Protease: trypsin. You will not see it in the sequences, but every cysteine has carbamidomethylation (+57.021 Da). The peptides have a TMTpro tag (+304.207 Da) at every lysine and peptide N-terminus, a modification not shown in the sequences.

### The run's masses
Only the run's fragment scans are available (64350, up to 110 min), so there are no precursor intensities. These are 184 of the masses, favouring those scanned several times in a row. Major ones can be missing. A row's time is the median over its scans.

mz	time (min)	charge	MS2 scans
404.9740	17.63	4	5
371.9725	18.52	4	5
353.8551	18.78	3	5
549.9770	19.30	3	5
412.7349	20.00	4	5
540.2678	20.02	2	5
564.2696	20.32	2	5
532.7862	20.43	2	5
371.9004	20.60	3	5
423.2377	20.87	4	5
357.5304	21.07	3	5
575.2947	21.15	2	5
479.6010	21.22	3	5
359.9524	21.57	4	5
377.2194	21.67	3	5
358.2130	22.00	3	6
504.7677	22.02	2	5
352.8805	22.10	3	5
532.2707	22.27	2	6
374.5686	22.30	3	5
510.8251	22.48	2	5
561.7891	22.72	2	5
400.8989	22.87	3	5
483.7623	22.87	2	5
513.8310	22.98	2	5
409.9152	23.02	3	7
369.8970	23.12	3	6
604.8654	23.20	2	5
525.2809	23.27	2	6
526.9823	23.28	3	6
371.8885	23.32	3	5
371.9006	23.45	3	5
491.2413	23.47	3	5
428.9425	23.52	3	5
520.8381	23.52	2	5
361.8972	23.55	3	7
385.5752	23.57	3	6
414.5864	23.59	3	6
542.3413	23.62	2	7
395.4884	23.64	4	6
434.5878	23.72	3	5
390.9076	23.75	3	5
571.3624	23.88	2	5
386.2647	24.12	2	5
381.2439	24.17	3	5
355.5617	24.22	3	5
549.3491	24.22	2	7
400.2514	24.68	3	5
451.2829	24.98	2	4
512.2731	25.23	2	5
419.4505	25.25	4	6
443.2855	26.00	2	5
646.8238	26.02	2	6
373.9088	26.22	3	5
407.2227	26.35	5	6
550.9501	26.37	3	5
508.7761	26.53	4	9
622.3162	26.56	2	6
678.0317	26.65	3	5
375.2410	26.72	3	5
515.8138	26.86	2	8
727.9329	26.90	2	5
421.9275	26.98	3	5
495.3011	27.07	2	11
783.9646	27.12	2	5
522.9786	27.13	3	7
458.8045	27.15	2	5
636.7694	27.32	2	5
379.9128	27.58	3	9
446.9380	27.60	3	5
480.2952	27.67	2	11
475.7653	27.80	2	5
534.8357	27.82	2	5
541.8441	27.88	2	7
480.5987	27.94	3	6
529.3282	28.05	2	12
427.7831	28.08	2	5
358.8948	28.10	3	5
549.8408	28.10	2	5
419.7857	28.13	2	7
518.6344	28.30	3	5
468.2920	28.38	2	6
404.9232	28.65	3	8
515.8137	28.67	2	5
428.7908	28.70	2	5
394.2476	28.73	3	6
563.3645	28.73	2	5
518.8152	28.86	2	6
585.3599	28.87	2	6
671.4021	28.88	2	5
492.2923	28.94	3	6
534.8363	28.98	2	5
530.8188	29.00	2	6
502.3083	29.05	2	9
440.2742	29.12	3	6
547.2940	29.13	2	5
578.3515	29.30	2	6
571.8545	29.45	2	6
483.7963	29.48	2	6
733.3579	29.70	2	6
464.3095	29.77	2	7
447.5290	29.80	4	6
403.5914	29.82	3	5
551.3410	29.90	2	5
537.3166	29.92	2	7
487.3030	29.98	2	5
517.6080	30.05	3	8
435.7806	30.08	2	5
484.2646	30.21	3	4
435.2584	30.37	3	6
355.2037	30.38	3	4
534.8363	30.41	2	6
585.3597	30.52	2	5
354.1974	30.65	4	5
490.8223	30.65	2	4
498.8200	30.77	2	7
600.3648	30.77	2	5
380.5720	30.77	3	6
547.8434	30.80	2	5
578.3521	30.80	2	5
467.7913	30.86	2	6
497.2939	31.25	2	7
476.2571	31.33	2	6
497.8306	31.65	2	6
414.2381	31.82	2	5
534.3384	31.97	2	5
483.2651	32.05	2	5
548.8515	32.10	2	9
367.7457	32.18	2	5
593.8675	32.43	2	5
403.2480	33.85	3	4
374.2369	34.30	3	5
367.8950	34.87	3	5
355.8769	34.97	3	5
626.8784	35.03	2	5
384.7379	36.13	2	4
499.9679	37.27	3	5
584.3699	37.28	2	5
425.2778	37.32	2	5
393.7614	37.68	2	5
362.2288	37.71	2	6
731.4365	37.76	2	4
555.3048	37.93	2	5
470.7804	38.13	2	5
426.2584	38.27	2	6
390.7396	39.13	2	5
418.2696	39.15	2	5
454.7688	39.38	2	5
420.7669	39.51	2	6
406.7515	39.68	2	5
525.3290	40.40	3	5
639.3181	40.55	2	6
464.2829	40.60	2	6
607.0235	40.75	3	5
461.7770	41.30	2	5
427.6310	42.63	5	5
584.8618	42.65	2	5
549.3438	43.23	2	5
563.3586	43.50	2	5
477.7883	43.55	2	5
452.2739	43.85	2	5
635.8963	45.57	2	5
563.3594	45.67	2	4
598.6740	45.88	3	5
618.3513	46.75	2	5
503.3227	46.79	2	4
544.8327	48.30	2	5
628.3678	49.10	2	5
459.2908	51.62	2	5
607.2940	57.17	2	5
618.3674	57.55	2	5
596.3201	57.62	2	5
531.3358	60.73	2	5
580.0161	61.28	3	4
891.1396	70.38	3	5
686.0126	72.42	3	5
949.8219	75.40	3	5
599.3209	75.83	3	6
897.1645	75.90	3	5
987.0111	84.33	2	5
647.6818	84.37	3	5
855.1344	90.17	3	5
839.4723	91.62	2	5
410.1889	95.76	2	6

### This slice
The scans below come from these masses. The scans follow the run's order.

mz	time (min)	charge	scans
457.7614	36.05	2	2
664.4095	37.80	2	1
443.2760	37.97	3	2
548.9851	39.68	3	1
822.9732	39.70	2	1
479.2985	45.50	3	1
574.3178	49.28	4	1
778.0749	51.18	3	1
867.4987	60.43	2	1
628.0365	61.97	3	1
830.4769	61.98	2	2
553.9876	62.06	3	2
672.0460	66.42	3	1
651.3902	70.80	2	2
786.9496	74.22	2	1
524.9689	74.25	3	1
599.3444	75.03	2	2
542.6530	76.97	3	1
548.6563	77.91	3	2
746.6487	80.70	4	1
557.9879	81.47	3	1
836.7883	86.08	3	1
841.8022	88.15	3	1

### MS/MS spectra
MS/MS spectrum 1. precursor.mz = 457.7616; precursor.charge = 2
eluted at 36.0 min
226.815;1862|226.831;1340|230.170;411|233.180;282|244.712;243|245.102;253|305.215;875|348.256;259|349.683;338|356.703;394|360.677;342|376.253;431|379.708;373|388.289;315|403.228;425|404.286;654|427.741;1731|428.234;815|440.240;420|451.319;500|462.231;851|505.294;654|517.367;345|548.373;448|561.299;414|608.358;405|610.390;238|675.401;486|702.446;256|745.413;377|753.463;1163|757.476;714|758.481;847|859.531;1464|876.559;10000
Annotated peaks: none
Peptide: unidentified

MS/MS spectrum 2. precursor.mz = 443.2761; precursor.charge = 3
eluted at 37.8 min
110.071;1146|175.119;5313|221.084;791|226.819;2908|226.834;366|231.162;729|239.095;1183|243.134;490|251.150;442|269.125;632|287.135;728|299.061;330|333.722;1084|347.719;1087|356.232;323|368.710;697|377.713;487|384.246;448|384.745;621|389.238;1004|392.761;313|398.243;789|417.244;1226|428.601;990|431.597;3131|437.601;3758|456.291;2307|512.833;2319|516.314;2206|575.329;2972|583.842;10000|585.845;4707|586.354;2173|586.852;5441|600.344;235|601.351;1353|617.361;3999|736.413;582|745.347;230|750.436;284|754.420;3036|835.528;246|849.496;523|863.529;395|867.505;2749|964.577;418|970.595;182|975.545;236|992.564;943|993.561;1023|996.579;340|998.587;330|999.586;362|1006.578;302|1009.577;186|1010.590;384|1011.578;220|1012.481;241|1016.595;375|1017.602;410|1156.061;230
Annotated peaks: 175.119 is y1+, 617.361 is y5+, 437.601 is parent-NH3+++, 754.420 is y6+, 867.505 is y7+, 512.833 is b6++, 456.291 is b5++, 516.314 is y4+, 417.244 is y3+, 110.071 is H immonium, 347.719 is b3-NH3++, 398.243 is b4-NH3++, 231.162 is b1++, 287.135 is y2-NH3+, 368.710 is y6-H2O++, 736.413 is y6-H2O+, 849.496 is y7-H2O+, 243.134 is internal LE, 377.713 is y6++, 251.150 is internal LH, 356.232 is b3++
Peptide: RLHTVLER
Assignment confidence: confident, 99%

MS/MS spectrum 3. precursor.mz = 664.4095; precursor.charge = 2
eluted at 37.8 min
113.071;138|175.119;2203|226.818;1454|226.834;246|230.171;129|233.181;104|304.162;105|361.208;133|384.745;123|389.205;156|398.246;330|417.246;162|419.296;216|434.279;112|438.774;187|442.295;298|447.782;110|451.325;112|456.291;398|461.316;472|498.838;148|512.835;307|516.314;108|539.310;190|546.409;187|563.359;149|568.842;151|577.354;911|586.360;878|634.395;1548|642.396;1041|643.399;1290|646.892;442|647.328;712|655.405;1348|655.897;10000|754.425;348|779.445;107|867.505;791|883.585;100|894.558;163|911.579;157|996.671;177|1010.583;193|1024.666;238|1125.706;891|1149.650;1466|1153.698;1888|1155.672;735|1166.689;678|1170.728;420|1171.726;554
Same neutral mass as scan 2, at another charge and at about the same time. Shared peaks include that scan's b5++, b6++, y1+, y3+, y4+, y6+ and y7+.
Annotated peaks: 655.897 is parent-NH3++, 175.119 is y1+, 1153.698 is b7+, 655.405 is parent-H2O++, 577.354 is b7++, 1125.706 is a7+, 867.505 is y7+, 461.316 is b1+, 456.291 is b5++, 754.425 is y6+, 398.246 is b4-NH3++, 512.835 is b6++, 1024.666 is b6+, 546.409 is a2+, 996.671 is a6+, 417.246 is y3+, 911.579 is b5+, 568.842 is b7-NH3++, 447.782 is b5-NH3++, 516.314 is y4+, 304.162 is y2+, 883.585 is a5+
Peptide: RLHTVLER
Assignment confidence: confident, 99%

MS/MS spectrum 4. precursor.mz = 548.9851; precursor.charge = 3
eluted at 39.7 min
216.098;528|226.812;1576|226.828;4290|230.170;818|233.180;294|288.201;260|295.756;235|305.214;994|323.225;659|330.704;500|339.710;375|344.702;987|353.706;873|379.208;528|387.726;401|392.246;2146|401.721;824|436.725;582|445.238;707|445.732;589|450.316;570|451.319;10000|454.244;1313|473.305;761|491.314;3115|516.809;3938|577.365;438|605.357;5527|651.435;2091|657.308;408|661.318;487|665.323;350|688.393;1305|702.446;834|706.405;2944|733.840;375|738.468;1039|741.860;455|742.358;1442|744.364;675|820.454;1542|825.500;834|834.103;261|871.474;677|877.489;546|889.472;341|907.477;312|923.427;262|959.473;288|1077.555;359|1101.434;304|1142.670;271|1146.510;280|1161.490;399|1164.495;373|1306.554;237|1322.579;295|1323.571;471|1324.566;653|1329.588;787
Annotated peaks: 451.319 is y1+, 605.357 is b3+, 491.314 is b2+, 706.405 is b4+, 392.246 is b1+, 651.435 is y3+, 820.454 is b5+, 688.393 is b4-H2O+, 738.468 is y4+, 305.214 is intact tag, 825.500 is y5+, 473.305 is b2-H2O+, 216.098 is internal NT, 577.365 is a3+, 1077.555 is b8-H2O+, 889.472 is b6-H2O+, 907.477 is b6+
Peptide: SVNTNSSTVK
Assignment confidence: confident, 99%

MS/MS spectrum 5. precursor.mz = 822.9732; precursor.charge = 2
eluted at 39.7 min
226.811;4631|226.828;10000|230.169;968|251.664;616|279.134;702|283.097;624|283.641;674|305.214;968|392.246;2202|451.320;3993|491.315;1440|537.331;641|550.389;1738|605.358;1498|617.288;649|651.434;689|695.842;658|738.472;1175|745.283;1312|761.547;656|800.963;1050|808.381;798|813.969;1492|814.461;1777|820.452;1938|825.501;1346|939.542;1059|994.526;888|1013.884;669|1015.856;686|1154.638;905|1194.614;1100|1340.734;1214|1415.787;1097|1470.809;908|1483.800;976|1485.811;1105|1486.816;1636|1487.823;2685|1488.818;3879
Same neutral mass as scan 4, in a different charge state and at about the same time. The peaks in common include scan 4's b1+, b2+, b3+, b5+, y1+, y3+, y4+ and y5+.
Annotated peaks: 451.320 is y1+, 392.246 is b1+, 820.452 is b5+, 814.461 is parent-NH3++, 550.389 is y2+, 605.358 is b3+, 813.969 is parent-H2O++, 491.315 is b2+, 825.501 is y5+, 738.472 is y4+, 939.542 is y6+, 305.214 is intact tag, 1154.638 is y8+, 651.434 is y3+
Peptide: SVNTNSSTVK
Assignment confidence: confident, 99%

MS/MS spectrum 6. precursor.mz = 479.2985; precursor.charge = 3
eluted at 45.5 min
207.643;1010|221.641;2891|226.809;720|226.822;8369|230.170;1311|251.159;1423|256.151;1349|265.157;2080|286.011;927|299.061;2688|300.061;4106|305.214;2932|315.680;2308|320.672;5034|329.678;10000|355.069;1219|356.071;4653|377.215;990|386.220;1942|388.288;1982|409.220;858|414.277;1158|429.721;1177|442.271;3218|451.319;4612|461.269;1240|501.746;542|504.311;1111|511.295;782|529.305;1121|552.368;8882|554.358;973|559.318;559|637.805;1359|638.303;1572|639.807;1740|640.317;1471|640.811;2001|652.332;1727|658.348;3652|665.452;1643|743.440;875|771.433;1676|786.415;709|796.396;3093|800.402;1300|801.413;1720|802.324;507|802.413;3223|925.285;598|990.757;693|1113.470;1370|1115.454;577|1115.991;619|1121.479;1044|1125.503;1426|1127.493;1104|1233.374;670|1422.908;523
Annotated peaks: 329.678 is b3++, 552.368 is y2+, 320.672 is b3-H2O++, 451.319 is y1+, 658.348 is b3+, 442.271 is b1+, 305.214 is intact tag, 221.641 is b1++, 265.157 is b2++, 386.220 is b4++, 771.433 is b4+, 665.452 is y3+, 256.151 is b2-H2O++, 414.277 is a1+, 529.305 is b2+, 377.215 is b4-H2O++, 743.440 is a4+, 511.295 is b2-H2O+
Peptide: HSELITK
Assignment confidence: confident, 99%

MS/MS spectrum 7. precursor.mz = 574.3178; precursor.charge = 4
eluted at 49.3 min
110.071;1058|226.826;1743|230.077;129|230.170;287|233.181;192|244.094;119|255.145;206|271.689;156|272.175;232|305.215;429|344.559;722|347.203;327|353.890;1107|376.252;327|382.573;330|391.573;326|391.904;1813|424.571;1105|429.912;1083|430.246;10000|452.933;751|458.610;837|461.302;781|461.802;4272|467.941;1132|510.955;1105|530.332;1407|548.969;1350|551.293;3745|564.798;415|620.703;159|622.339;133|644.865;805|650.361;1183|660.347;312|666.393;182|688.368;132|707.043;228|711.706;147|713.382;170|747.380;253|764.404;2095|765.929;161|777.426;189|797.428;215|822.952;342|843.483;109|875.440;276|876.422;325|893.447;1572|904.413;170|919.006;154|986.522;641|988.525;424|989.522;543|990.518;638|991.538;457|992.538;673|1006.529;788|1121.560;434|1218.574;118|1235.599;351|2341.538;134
Annotated peaks: 430.246 is b7+++, 461.802 is b4++, 551.293 is y5+, 764.404 is y7+, 391.904 is b6+++, 893.447 is y8+, 530.332 is b5++, 548.969 is b10+++, 650.361 is y6+, 467.941 is b8+++, 353.890 is b5+++, 510.955 is b9+++, 110.071 is H immonium, 644.865 is b7++, 1006.529 is y9+, 1121.560 is y10+, 305.215 is intact tag, 988.525 is y9-H2O+, 1235.599 is y11+, 822.952 is b10++, 347.203 is y3+, 376.252 is b1+, 876.422 is y8-NH3+, 875.440 is y8-H2O+, 747.380 is y7-NH3+, 765.929 is b9++, 230.077 is internal ND, 244.094 is internal EN, 1218.574 is y11-NH3+
Peptide: AGGKHNDLENVGFTAR
Assignment confidence: confident, 99%

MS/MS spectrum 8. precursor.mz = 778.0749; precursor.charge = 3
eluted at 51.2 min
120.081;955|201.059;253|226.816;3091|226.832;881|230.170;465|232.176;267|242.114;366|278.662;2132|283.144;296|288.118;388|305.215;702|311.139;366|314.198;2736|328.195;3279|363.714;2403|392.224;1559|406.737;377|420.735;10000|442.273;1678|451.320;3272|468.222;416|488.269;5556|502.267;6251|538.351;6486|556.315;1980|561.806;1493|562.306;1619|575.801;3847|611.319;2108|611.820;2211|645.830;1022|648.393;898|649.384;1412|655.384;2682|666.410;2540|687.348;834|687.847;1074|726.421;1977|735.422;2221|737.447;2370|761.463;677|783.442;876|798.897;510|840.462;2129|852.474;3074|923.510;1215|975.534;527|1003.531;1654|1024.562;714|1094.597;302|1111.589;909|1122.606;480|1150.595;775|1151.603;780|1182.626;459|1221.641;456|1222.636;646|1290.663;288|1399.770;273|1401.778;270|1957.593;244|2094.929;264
Annotated peaks: 420.735 is b6++, 538.351 is y2+, 502.267 is b7++, 575.801 is b8++, 328.195 is b3++, 451.320 is y1+, 852.474 is y5+, 655.384 is b3+, 666.410 is y3+, 363.714 is b4++, 737.447 is y4+, 611.820 is b9++ isotope, 278.662 is b2++, 840.462 is b6+, 611.319 is b9++, 556.315 is b2+, 726.421 is b4+, 442.273 is b1+, 1003.531 is b7+, 392.224 is b5++, 649.384 is y3-NH3+, 923.510 is y6+, 645.830 is b10-H2O++, 120.081 is F immonium, 1111.589 is y8+, 648.393 is y3-H2O+, 783.442 is b5+, 1151.603 is b8+ isotope, 1150.595 is b8+, 1024.562 is y7+, 305.215 is intact tag, 1222.636 is b9+ isotope, 975.534 is a7+, 1122.606 is a8+, 1182.626 is y9+, 1221.641 is b9+, 288.118 is internal TAD, 311.139 is internal YF, 283.144 is internal YF-CO, 1290.663 is b10-H2O+
Peptide: HNVAGGYFASTADAQSK
Assignment confidence: confident, 99%

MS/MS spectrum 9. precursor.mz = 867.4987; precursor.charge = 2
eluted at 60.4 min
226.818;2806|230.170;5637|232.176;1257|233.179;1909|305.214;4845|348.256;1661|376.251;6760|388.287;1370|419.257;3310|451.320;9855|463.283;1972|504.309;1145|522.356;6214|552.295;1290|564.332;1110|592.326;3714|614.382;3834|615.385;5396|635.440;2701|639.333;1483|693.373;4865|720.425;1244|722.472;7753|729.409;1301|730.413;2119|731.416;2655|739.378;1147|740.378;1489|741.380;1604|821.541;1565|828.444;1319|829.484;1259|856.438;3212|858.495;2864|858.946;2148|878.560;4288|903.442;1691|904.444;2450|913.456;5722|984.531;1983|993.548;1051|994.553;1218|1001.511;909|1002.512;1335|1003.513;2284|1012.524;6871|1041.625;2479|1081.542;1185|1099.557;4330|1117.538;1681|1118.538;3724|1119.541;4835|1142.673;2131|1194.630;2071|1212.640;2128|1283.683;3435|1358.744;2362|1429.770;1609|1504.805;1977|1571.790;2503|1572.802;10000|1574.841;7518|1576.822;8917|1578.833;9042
Annotated peaks: 451.320 is y1+, 722.472 is y4+, 1012.524 is b7+, 376.251 is b1+, 522.356 is y2+, 913.456 is b6+, 693.373 is b4+, 305.214 is intact tag, 1099.557 is b8+, 878.560 is y6+, 592.326 is b3+, 1283.683 is b10+, 856.438 is b5+, 858.495 is parent-H2O++, 635.440 is y3+, 1041.625 is y7+, 1358.744 is y10+, 1142.673 is y8+, 1212.640 is b9+, 1194.630 is b9-H2O+, 984.531 is a7+, 463.283 is b2+, 348.256 is a1+, 821.541 is y5+, 828.444 is a5+, 1081.542 is b8-H2O+, 564.332 is a3+
Peptide: ASETYGVSLAK
Assignment confidence: confident, 99%

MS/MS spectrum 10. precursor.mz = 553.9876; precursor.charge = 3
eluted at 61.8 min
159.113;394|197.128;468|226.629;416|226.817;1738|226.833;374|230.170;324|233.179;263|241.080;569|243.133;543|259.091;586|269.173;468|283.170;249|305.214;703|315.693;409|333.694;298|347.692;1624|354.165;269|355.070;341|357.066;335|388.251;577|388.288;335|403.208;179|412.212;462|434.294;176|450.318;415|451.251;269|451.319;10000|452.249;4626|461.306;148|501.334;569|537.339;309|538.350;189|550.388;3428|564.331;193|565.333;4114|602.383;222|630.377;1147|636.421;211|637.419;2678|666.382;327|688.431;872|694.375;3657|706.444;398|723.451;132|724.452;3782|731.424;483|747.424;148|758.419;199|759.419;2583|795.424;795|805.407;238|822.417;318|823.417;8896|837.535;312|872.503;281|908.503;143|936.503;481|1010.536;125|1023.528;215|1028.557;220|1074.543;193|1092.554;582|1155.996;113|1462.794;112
Annotated peaks: 451.319 is y1+, 823.417 is b4+, 452.249 is b1+, 565.333 is b2+, 724.452 is y4+, 694.375 is b3+, 550.388 is y2+, 637.419 is y3+, 759.419 is b4-CH4SO+, 630.377 is b3-CH4SO+, 795.424 is a4+, 305.214 is intact tag, 259.091 is internal EE, 1092.554 is b7-H2O+, 501.334 is b2-CH4SO+, 241.080 is internal EE-H2O, 243.133 is internal LE, 936.503 is b5+, 706.444 is y4-H2O+, 666.382 is a3+, 837.535 is y5+, 537.339 is a2+, 872.503 is b5-CH4SO+, 805.407 is b4-H2O+, 1023.528 is b6+, 434.294 is y1-NH3+, 908.503 is a5+
Peptide: M(ox)LEEISSVK
Assignment confidence: confident, 99%

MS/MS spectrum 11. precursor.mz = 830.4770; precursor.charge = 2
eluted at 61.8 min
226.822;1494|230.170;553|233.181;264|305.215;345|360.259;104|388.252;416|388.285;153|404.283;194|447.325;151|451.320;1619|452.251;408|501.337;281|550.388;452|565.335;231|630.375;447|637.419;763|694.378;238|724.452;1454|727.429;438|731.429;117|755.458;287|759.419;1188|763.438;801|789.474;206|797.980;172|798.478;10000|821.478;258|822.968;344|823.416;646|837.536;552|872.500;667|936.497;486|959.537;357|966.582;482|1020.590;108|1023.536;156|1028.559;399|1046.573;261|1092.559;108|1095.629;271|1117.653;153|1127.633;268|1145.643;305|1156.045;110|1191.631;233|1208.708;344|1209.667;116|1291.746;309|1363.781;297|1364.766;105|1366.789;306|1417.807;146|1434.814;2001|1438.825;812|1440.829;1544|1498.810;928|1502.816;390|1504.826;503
Same neutral mass as scan 10, at another charge and at about the same time. Recurring here: scan 10's b4+, b5+, b6+, y1+, y2+, y3+, y4+ and y5+.
Annotated peaks: 798.478 is parent-CH4SO++, 451.320 is y1+, 724.452 is y4+, 759.419 is b4-CH4SO+, 637.419 is y3+, 872.500 is b5-CH4SO+, 823.416 is b4+, 837.536 is y5+, 936.497 is b5+, 966.582 is y6+, 550.388 is y2+, 630.375 is b3-CH4SO+, 452.251 is b1+, 959.537 is b6-CH4SO+, 305.215 is intact tag, 1208.708 is y8+, 1145.643 is b8-CH4SO+, 501.337 is b2-CH4SO+, 1095.629 is y7+, 1046.573 is b7-CH4SO+, 821.478 is parent-H2O++, 694.378 is b3+, 1191.631 is b8-H2O+, 565.335 is b2+, 1023.536 is b6+, 1092.559 is b7-H2O+
Peptide: M(ox)LEEISSVK
Assignment confidence: confident, 99%

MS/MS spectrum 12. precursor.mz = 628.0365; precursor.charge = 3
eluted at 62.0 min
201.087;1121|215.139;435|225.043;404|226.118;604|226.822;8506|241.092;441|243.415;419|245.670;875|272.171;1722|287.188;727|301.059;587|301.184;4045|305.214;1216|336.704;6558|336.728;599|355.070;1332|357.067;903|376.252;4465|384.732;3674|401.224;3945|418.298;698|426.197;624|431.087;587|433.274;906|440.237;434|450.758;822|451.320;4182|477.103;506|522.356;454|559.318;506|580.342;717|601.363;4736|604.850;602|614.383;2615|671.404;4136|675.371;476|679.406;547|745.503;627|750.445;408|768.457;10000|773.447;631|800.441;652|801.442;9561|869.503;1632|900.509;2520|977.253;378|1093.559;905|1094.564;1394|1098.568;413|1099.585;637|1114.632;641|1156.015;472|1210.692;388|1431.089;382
Annotated peaks: 768.457 is y4+, 801.442 is b5+, 601.363 is b3+, 376.252 is b1+, 451.320 is y1+, 671.404 is y3+, 384.732 is y4++, 614.383 is y2+, 900.509 is b6+, 869.503 is y5+, 305.214 is intact tag, 201.087 is internal AE, 1114.632 is b8+, 773.447 is a5+, 426.197 is internal PQAE, 226.118 is internal PQ, 215.139 is internal LT, 750.445 is y4-H2O+, 1210.692 is y8+
Peptide: APQAEVLTPGYK
Assignment confidence: confident, 99%

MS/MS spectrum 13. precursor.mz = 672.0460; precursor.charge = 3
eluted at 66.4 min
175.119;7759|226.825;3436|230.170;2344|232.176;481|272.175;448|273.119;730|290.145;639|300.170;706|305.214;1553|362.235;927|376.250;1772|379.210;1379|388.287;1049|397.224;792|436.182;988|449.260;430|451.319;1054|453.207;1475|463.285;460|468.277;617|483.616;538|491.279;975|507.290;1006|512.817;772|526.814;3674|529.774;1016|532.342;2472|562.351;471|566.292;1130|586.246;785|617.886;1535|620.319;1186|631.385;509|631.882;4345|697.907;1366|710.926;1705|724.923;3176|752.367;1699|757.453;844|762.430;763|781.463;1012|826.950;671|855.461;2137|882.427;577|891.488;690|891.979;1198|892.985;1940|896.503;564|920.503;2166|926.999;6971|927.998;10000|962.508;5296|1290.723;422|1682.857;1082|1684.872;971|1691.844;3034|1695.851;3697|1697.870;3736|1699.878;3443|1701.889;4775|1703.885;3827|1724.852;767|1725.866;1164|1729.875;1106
Annotated peaks: 175.119 is y1+, 962.508 is y7+, 631.882 is b6++, 526.814 is b4++, 724.923 is b7++, 920.503 is b10++, 752.367 is y5+, 305.214 is intact tag, 453.207 is y3+, 697.907 is y8++, 620.319 is b3+, 566.292 is y4+, 781.463 is b8++, 436.182 is y3-NH3+, 491.279 is b2+, 362.235 is b1+, 397.224 is internal PIW, 762.430 is y9++, 273.119 is y2-NH3+, 826.950 is y10++, 290.145 is y2+, 463.285 is a2+
Peptide: GEEKPIWIYDR
Assignment confidence: confident, 99%

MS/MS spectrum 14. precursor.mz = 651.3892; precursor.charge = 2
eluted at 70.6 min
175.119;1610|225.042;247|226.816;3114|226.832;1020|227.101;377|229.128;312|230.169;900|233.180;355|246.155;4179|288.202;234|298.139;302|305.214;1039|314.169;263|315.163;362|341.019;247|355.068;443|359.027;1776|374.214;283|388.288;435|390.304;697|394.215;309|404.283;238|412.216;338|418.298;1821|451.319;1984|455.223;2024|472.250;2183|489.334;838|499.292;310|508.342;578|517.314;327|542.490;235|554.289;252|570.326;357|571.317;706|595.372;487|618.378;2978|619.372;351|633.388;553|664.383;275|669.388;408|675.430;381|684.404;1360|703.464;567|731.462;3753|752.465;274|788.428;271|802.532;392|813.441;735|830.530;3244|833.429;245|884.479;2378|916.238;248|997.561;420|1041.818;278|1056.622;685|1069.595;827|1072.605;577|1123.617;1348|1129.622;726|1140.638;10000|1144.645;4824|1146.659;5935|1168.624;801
Annotated peaks: 246.155 is y2+, 731.462 is b4+, 830.530 is b5+, 618.378 is b3+, 884.479 is y8+, 472.250 is y4+, 455.223 is y4-NH3+, 418.298 is b1+, 175.119 is y1+, 684.404 is y6+, 305.214 is intact tag, 489.334 is b2+, 813.441 is y7+, 571.317 is y5+, 390.304 is a1+, 1056.622 is b7+, 703.464 is a4+, 802.532 is a5+, 229.128 is y2-NH3+, 298.139 is internal PEA, 314.169 is internal AEL, 554.289 is y5-NH3+
Peptide: LAELVPEAR
Assignment confidence: confident, 99%

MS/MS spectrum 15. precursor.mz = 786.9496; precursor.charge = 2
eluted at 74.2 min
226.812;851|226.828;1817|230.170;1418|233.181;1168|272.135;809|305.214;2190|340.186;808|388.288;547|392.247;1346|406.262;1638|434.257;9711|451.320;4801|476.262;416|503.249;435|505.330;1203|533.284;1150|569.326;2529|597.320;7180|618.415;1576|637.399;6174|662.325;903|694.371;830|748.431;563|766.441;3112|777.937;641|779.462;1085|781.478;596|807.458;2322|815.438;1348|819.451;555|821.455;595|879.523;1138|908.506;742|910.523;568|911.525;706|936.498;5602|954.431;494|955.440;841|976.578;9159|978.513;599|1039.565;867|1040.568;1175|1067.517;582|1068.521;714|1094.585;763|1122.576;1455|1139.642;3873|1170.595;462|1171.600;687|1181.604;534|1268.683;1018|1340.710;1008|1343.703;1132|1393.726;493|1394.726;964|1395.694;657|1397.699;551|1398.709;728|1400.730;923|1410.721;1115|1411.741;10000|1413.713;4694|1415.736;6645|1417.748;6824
Annotated peaks: 434.257 is b1+, 976.578 is y5+, 597.320 is b2+, 637.399 is y2+, 936.498 is b5+, 451.320 is y1+, 1139.642 is y6+, 766.441 is y3+, 569.326 is a2+, 807.458 is b4+, 305.214 is intact tag, 406.262 is a1+, 1122.576 is b6+, 879.523 is y4+, 779.462 is a4+, 694.371 is b3+, 340.186 is internal PLE, 1094.585 is a6+, 908.506 is a5+, 777.937 is parent-H2O++, 748.431 is y3-H2O+, 503.249 is internal YPLE
Peptide: EYPLEWK
Assignment confidence: confident, 99%
Another precursor seems to contribute: SIIYEEMLNR [z=2] - 505.330 is b2+, 533.284 is y4+, 618.415 is b3+, 662.325 is y5+, 781.478 is b4+, 910.523 is b5+, 954.431 is y7+, 1039.565 is b6+, 1067.517 is y8+

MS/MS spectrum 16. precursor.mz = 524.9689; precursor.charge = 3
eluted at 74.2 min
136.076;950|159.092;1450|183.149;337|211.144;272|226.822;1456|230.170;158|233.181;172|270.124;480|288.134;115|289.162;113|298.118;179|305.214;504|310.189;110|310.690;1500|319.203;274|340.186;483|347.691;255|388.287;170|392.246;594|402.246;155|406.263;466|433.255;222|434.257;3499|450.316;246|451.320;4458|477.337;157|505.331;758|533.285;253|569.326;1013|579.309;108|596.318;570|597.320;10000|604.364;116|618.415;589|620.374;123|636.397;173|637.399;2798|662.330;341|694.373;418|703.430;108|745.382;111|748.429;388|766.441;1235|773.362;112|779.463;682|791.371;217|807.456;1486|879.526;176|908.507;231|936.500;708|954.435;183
Same neutral mass as scan 15, in a different charge state and at about the same time. The peaks in common include scan 15's b2+, b3+, b4+, b5+, y1+, y2+, y3+ and y4+.
Annotated peaks: 597.320 is b2+, 451.320 is y1+, 434.257 is b1+, 637.399 is y2+, 310.690 is y2-NH3++, 807.456 is b4+, 159.092 is W immonium, 766.441 is y3+, 569.326 is a2+, 136.076 is Y immonium, 936.500 is b5+, 779.463 is a4+, 305.214 is intact tag, 340.186 is internal PLE, 406.263 is a1+, 694.373 is b3+, 748.429 is y3-H2O+, 183.149 is internal PL-CO, 319.203 is y2++, 211.144 is internal PL, 908.507 is a5+, 879.526 is y4+, 620.374 is y2-NH3+, 579.309 is b2-H2O+
Peptide: EYPLEWK
Assignment confidence: confident, 99%
Another precursor seems to contribute: SIIYEEMLNR [z=3] - 289.162 is y2+, 402.246 is y3+, 505.331 is b2+, 533.285 is y4+, 618.415 is b3+, 662.330 is y5+, 791.371 is y6+, 954.435 is y7+

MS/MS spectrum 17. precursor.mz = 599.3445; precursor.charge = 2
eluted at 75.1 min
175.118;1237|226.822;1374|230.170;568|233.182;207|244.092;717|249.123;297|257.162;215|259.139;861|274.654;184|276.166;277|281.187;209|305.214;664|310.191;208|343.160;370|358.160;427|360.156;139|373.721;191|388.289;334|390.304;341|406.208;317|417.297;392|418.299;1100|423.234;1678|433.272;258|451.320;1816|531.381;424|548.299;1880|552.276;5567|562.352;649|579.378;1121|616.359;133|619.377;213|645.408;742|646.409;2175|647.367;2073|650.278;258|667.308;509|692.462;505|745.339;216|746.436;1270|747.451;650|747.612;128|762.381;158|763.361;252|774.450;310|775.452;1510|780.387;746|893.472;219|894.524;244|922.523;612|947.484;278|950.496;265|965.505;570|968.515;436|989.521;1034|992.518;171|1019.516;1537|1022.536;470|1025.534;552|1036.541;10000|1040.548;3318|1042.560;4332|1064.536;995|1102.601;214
Annotated peaks: 552.276 is y4+, 646.409 is b3+, 423.234 is y3+, 775.452 is b4+, 175.118 is y1+, 418.299 is b1+, 259.139 is y2-NH3+, 780.387 is y6+, 305.214 is intact tag, 747.451 is a4+, 922.523 is b5+, 667.308 is y5+, 358.160 is internal LDE, 531.381 is b2+, 390.304 is a1+, 406.208 is y3-NH3+, 276.166 is y2+, 650.278 is y5-NH3+, 763.361 is y6-NH3+, 894.524 is a5+, 762.381 is y6-H2O+
Peptide: ILDEFTR
Assignment confidence: confident, 99%
Another precursor seems to contribute: QDVVQDLIQK [z=3] - 451.320 is y1+, 548.299 is b2+, 579.378 is y2+, 647.367 is b3+, 692.462 is y3+, 746.436 is b4+, 989.521 is b6+, 1102.601 is b7+

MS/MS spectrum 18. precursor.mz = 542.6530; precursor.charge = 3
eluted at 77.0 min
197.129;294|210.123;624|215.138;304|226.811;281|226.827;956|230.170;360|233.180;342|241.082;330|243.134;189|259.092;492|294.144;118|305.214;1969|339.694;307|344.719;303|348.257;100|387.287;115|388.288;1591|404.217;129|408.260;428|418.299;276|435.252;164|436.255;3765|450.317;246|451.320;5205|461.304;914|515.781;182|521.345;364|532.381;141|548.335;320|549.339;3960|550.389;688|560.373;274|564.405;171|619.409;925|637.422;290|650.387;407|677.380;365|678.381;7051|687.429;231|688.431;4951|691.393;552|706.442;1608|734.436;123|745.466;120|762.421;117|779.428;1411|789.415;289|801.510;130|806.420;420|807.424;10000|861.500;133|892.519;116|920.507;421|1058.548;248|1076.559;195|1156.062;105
Relative to scan 11, the neutral mass is about 34.00 Da lighter. The peaks in common include scan 11's y1+, y2+ and y3+.
Annotated peaks: 807.424 is b4+, 678.381 is b3+, 451.320 is y1+, 688.431 is y4-H2O+, 549.339 is b2+, 436.255 is b1+, 305.214 is intact tag, 706.442 is y4+, 779.428 is a4+, 619.409 is y3-H2O+, 550.389 is y2+, 259.092 is internal EE, 408.260 is a1+, 920.507 is b5+, 650.387 is a3+, 521.345 is a2+, 241.082 is internal EE-H2O, 215.138 is internal LE-CO, 344.719 is y4-H2O++, 637.422 is y3+, 789.415 is b4-H2O+, 1058.548 is b7-H2O+, 1076.559 is b7+, 243.134 is internal LE, 532.381 is y2-H2O+, 801.510 is y5-H2O+, 892.519 is a5+
Peptide: MLEEIS(-h2o)SVK
Assignment confidence: leaning, 70%
Also possible: MLEEISS(-h2o)VK - doubtful, 20%
Same sequence; the site is what is uncertain.

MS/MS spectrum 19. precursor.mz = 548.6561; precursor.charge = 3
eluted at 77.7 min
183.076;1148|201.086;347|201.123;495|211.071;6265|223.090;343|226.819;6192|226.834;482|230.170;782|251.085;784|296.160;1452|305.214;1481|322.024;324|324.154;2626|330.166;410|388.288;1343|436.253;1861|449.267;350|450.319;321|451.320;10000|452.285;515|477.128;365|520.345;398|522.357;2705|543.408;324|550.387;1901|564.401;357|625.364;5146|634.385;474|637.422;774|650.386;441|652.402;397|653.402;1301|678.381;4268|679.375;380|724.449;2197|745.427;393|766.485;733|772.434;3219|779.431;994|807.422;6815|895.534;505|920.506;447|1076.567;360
Compared with scan 11, the neutral mass is about 15.99 Da lighter. The peaks in common include that scan's y1+, y2+, y3+ and y4+. Moved by the same mass: scan 11's b1+ to 436.253, b3+ to 678.381, b4+ to 807.422, b5+ to 920.506.
Annotated peaks: 451.320 is y1+, 807.422 is b4+, 678.381 is b3+, 724.449 is y4+, 550.387 is y2+, 436.253 is b1+, 305.214 is intact tag, 779.431 is a4+, 637.422 is y3+, 201.123 is internal IS, 920.506 is b5+, 650.386 is a3+, 330.166 is internal EIS, 1076.567 is b7-H2O+
Peptide: MLEEISSVK
Assignment confidence: confident, 99%

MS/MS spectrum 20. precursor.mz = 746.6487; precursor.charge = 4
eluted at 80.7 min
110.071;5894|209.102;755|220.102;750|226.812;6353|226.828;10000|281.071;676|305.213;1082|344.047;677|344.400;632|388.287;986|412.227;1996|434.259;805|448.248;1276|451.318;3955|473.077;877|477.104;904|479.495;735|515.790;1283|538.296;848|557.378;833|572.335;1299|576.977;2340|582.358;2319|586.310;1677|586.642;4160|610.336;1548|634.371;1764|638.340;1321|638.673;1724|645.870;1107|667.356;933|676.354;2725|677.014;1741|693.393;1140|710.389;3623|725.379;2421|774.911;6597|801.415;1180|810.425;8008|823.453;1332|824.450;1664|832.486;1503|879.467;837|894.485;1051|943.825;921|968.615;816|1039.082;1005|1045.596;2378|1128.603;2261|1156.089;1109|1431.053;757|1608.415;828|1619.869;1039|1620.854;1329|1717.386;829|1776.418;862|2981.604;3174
Annotated peaks: 810.425 is b11++, 774.911 is b10++, 110.071 is H immonium, 451.318 is y1+, 710.389 is b9++, 676.354 is b15+++, 725.379 is b16+++, 582.358 is y2+, 1128.603 is y7+, 638.673 is b14+++ isotope, 586.310 is b12+++, 638.340 is b14+++, 572.335 is b7++, 515.790 is b6++, 801.415 is b18+++, 693.393 is y3-H2O+, 645.870 is b8++, 305.213 is intact tag, 1619.869 is b11+, 557.378 is b2-NH3+, 209.102 is internal AH
Peptide: LRPETEIFEEAHVGNFVEMK
Assignment confidence: confident, 99%
Another precursor seems to contribute: EFIEAAQVGGVSTSGIVIR [z=3] - 823.453 is b4+, 832.486 is y8+, 894.485 is b5+, 1045.596 is y11+

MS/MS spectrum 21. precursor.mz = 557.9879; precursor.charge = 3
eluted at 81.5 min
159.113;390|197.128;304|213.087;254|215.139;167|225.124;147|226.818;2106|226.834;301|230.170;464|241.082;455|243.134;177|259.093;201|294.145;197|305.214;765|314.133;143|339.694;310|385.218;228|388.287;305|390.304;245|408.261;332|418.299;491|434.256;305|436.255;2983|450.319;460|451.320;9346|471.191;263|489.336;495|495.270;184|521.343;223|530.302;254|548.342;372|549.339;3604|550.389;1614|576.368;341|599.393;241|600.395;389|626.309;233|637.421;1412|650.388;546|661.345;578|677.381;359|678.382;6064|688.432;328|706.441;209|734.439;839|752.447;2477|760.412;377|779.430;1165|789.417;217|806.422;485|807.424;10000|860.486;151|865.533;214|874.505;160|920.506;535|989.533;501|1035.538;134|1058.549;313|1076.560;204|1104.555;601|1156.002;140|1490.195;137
Against scan 19, the neutral mass is about 28.00 Da heavier. Recurring here: that scan's b1+, b3+, b4+, b5+, y1+, y2+ and y3+. Moved by the same mass: that scan's y4+ to 752.447.
Annotated peaks: 807.424 is b4+, 451.320 is y1+, 678.382 is b3+, 549.339 is b2+, 436.255 is b1+, 752.447 is y4+, 550.389 is y2+, 637.421 is y3+, 779.430 is a4+, 734.439 is y4-H2O+, 305.214 is intact tag, 1104.555 is b7-H2O+, 650.388 is a3+, 920.506 is b5+, 241.082 is internal EE-H2O, 408.261 is a1+, 521.343 is a2+, 789.417 is b4-H2O+, 865.533 is y5+, 259.093 is internal EE, 243.134 is internal LE, 215.139 is internal LE-CO, 225.124 is internal LE-H2O, 1035.538 is b6+
Peptide: MLEEIS(fo)SVK
Assignment confidence: fairly confident, 90%

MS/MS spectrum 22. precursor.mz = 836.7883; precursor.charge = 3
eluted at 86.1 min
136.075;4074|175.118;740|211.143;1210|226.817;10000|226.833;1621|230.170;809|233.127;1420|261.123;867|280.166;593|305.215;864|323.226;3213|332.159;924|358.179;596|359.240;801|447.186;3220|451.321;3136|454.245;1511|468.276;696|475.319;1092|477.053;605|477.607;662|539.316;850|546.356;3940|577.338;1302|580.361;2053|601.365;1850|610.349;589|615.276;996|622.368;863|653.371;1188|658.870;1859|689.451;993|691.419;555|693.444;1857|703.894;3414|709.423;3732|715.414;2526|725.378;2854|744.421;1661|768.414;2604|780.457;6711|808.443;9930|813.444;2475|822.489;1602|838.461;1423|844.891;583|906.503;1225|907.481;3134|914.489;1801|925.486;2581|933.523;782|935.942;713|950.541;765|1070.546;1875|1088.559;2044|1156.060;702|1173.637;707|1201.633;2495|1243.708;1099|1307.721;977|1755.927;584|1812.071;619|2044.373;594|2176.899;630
Annotated peaks: 136.075 is Y immonium, 451.321 is y1+, 907.481 is b6-H2O+, 725.378 is b4+, 925.486 is b6+, 1201.633 is b8+, 580.361 is y2+, 1088.559 is b7+, 1070.546 is b7-H2O+, 693.444 is y3+, 822.489 is y4+, 838.461 is b5+, 615.276 is internal PLM(ox)QE, 1307.721 is y8+, 305.215 is intact tag, 539.316 is b2+, 933.523 is y5-NH3+, 950.541 is y5+, 1173.637 is a8+, 468.276 is b1+, 358.179 is internal PLM(ox), 610.349 is b3+
Peptide: YAADLSYLPLM(ox)QELEK
Assignment confidence: confident, 99%

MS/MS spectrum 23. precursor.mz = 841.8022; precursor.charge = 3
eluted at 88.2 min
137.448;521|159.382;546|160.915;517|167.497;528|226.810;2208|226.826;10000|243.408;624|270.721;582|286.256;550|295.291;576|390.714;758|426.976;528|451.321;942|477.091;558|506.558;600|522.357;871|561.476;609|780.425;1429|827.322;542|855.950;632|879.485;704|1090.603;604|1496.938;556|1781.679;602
Annotated peaks: 780.425 is b4+, 451.321 is y1+, 522.357 is y2+, 879.485 is b5+, 1090.603 is y7+
Peptide: EAFQVVLNLDPDNELAK
Assignment confidence: fairly confident, 90%

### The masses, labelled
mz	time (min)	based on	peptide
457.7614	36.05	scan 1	not assigned
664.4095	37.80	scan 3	RLHTVLER
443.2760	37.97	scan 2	RLHTVLER
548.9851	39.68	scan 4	SVNTNSSTVK
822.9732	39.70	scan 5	SVNTNSSTVK
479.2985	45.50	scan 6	HSELITK
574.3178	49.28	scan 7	AGGKHNDLENVGFTAR
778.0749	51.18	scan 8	HNVAGGYFASTADAQSK
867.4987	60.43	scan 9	ASETYGVSLAK
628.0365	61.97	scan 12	APQAEVLTPGYK
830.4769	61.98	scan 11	M(ox)LEEISSVK
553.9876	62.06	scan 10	M(ox)LEEISSVK
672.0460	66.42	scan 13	GEEKPIWIYDR
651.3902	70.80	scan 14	LAELVPEAR
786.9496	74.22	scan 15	EYPLEWK
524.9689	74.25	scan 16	EYPLEWK
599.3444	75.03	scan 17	ILDEFTR
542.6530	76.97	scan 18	MLEEIS(-h2o)SVK (site uncertain)
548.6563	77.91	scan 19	MLEEISSVK
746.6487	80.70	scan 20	LRPETEIFEEAHVGNFVEMK
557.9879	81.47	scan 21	MLEEIS(fo)SVK
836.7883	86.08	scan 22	YAADLSYLPLM(ox)QELEK
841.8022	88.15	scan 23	EAFQVVLNLDPDNELAK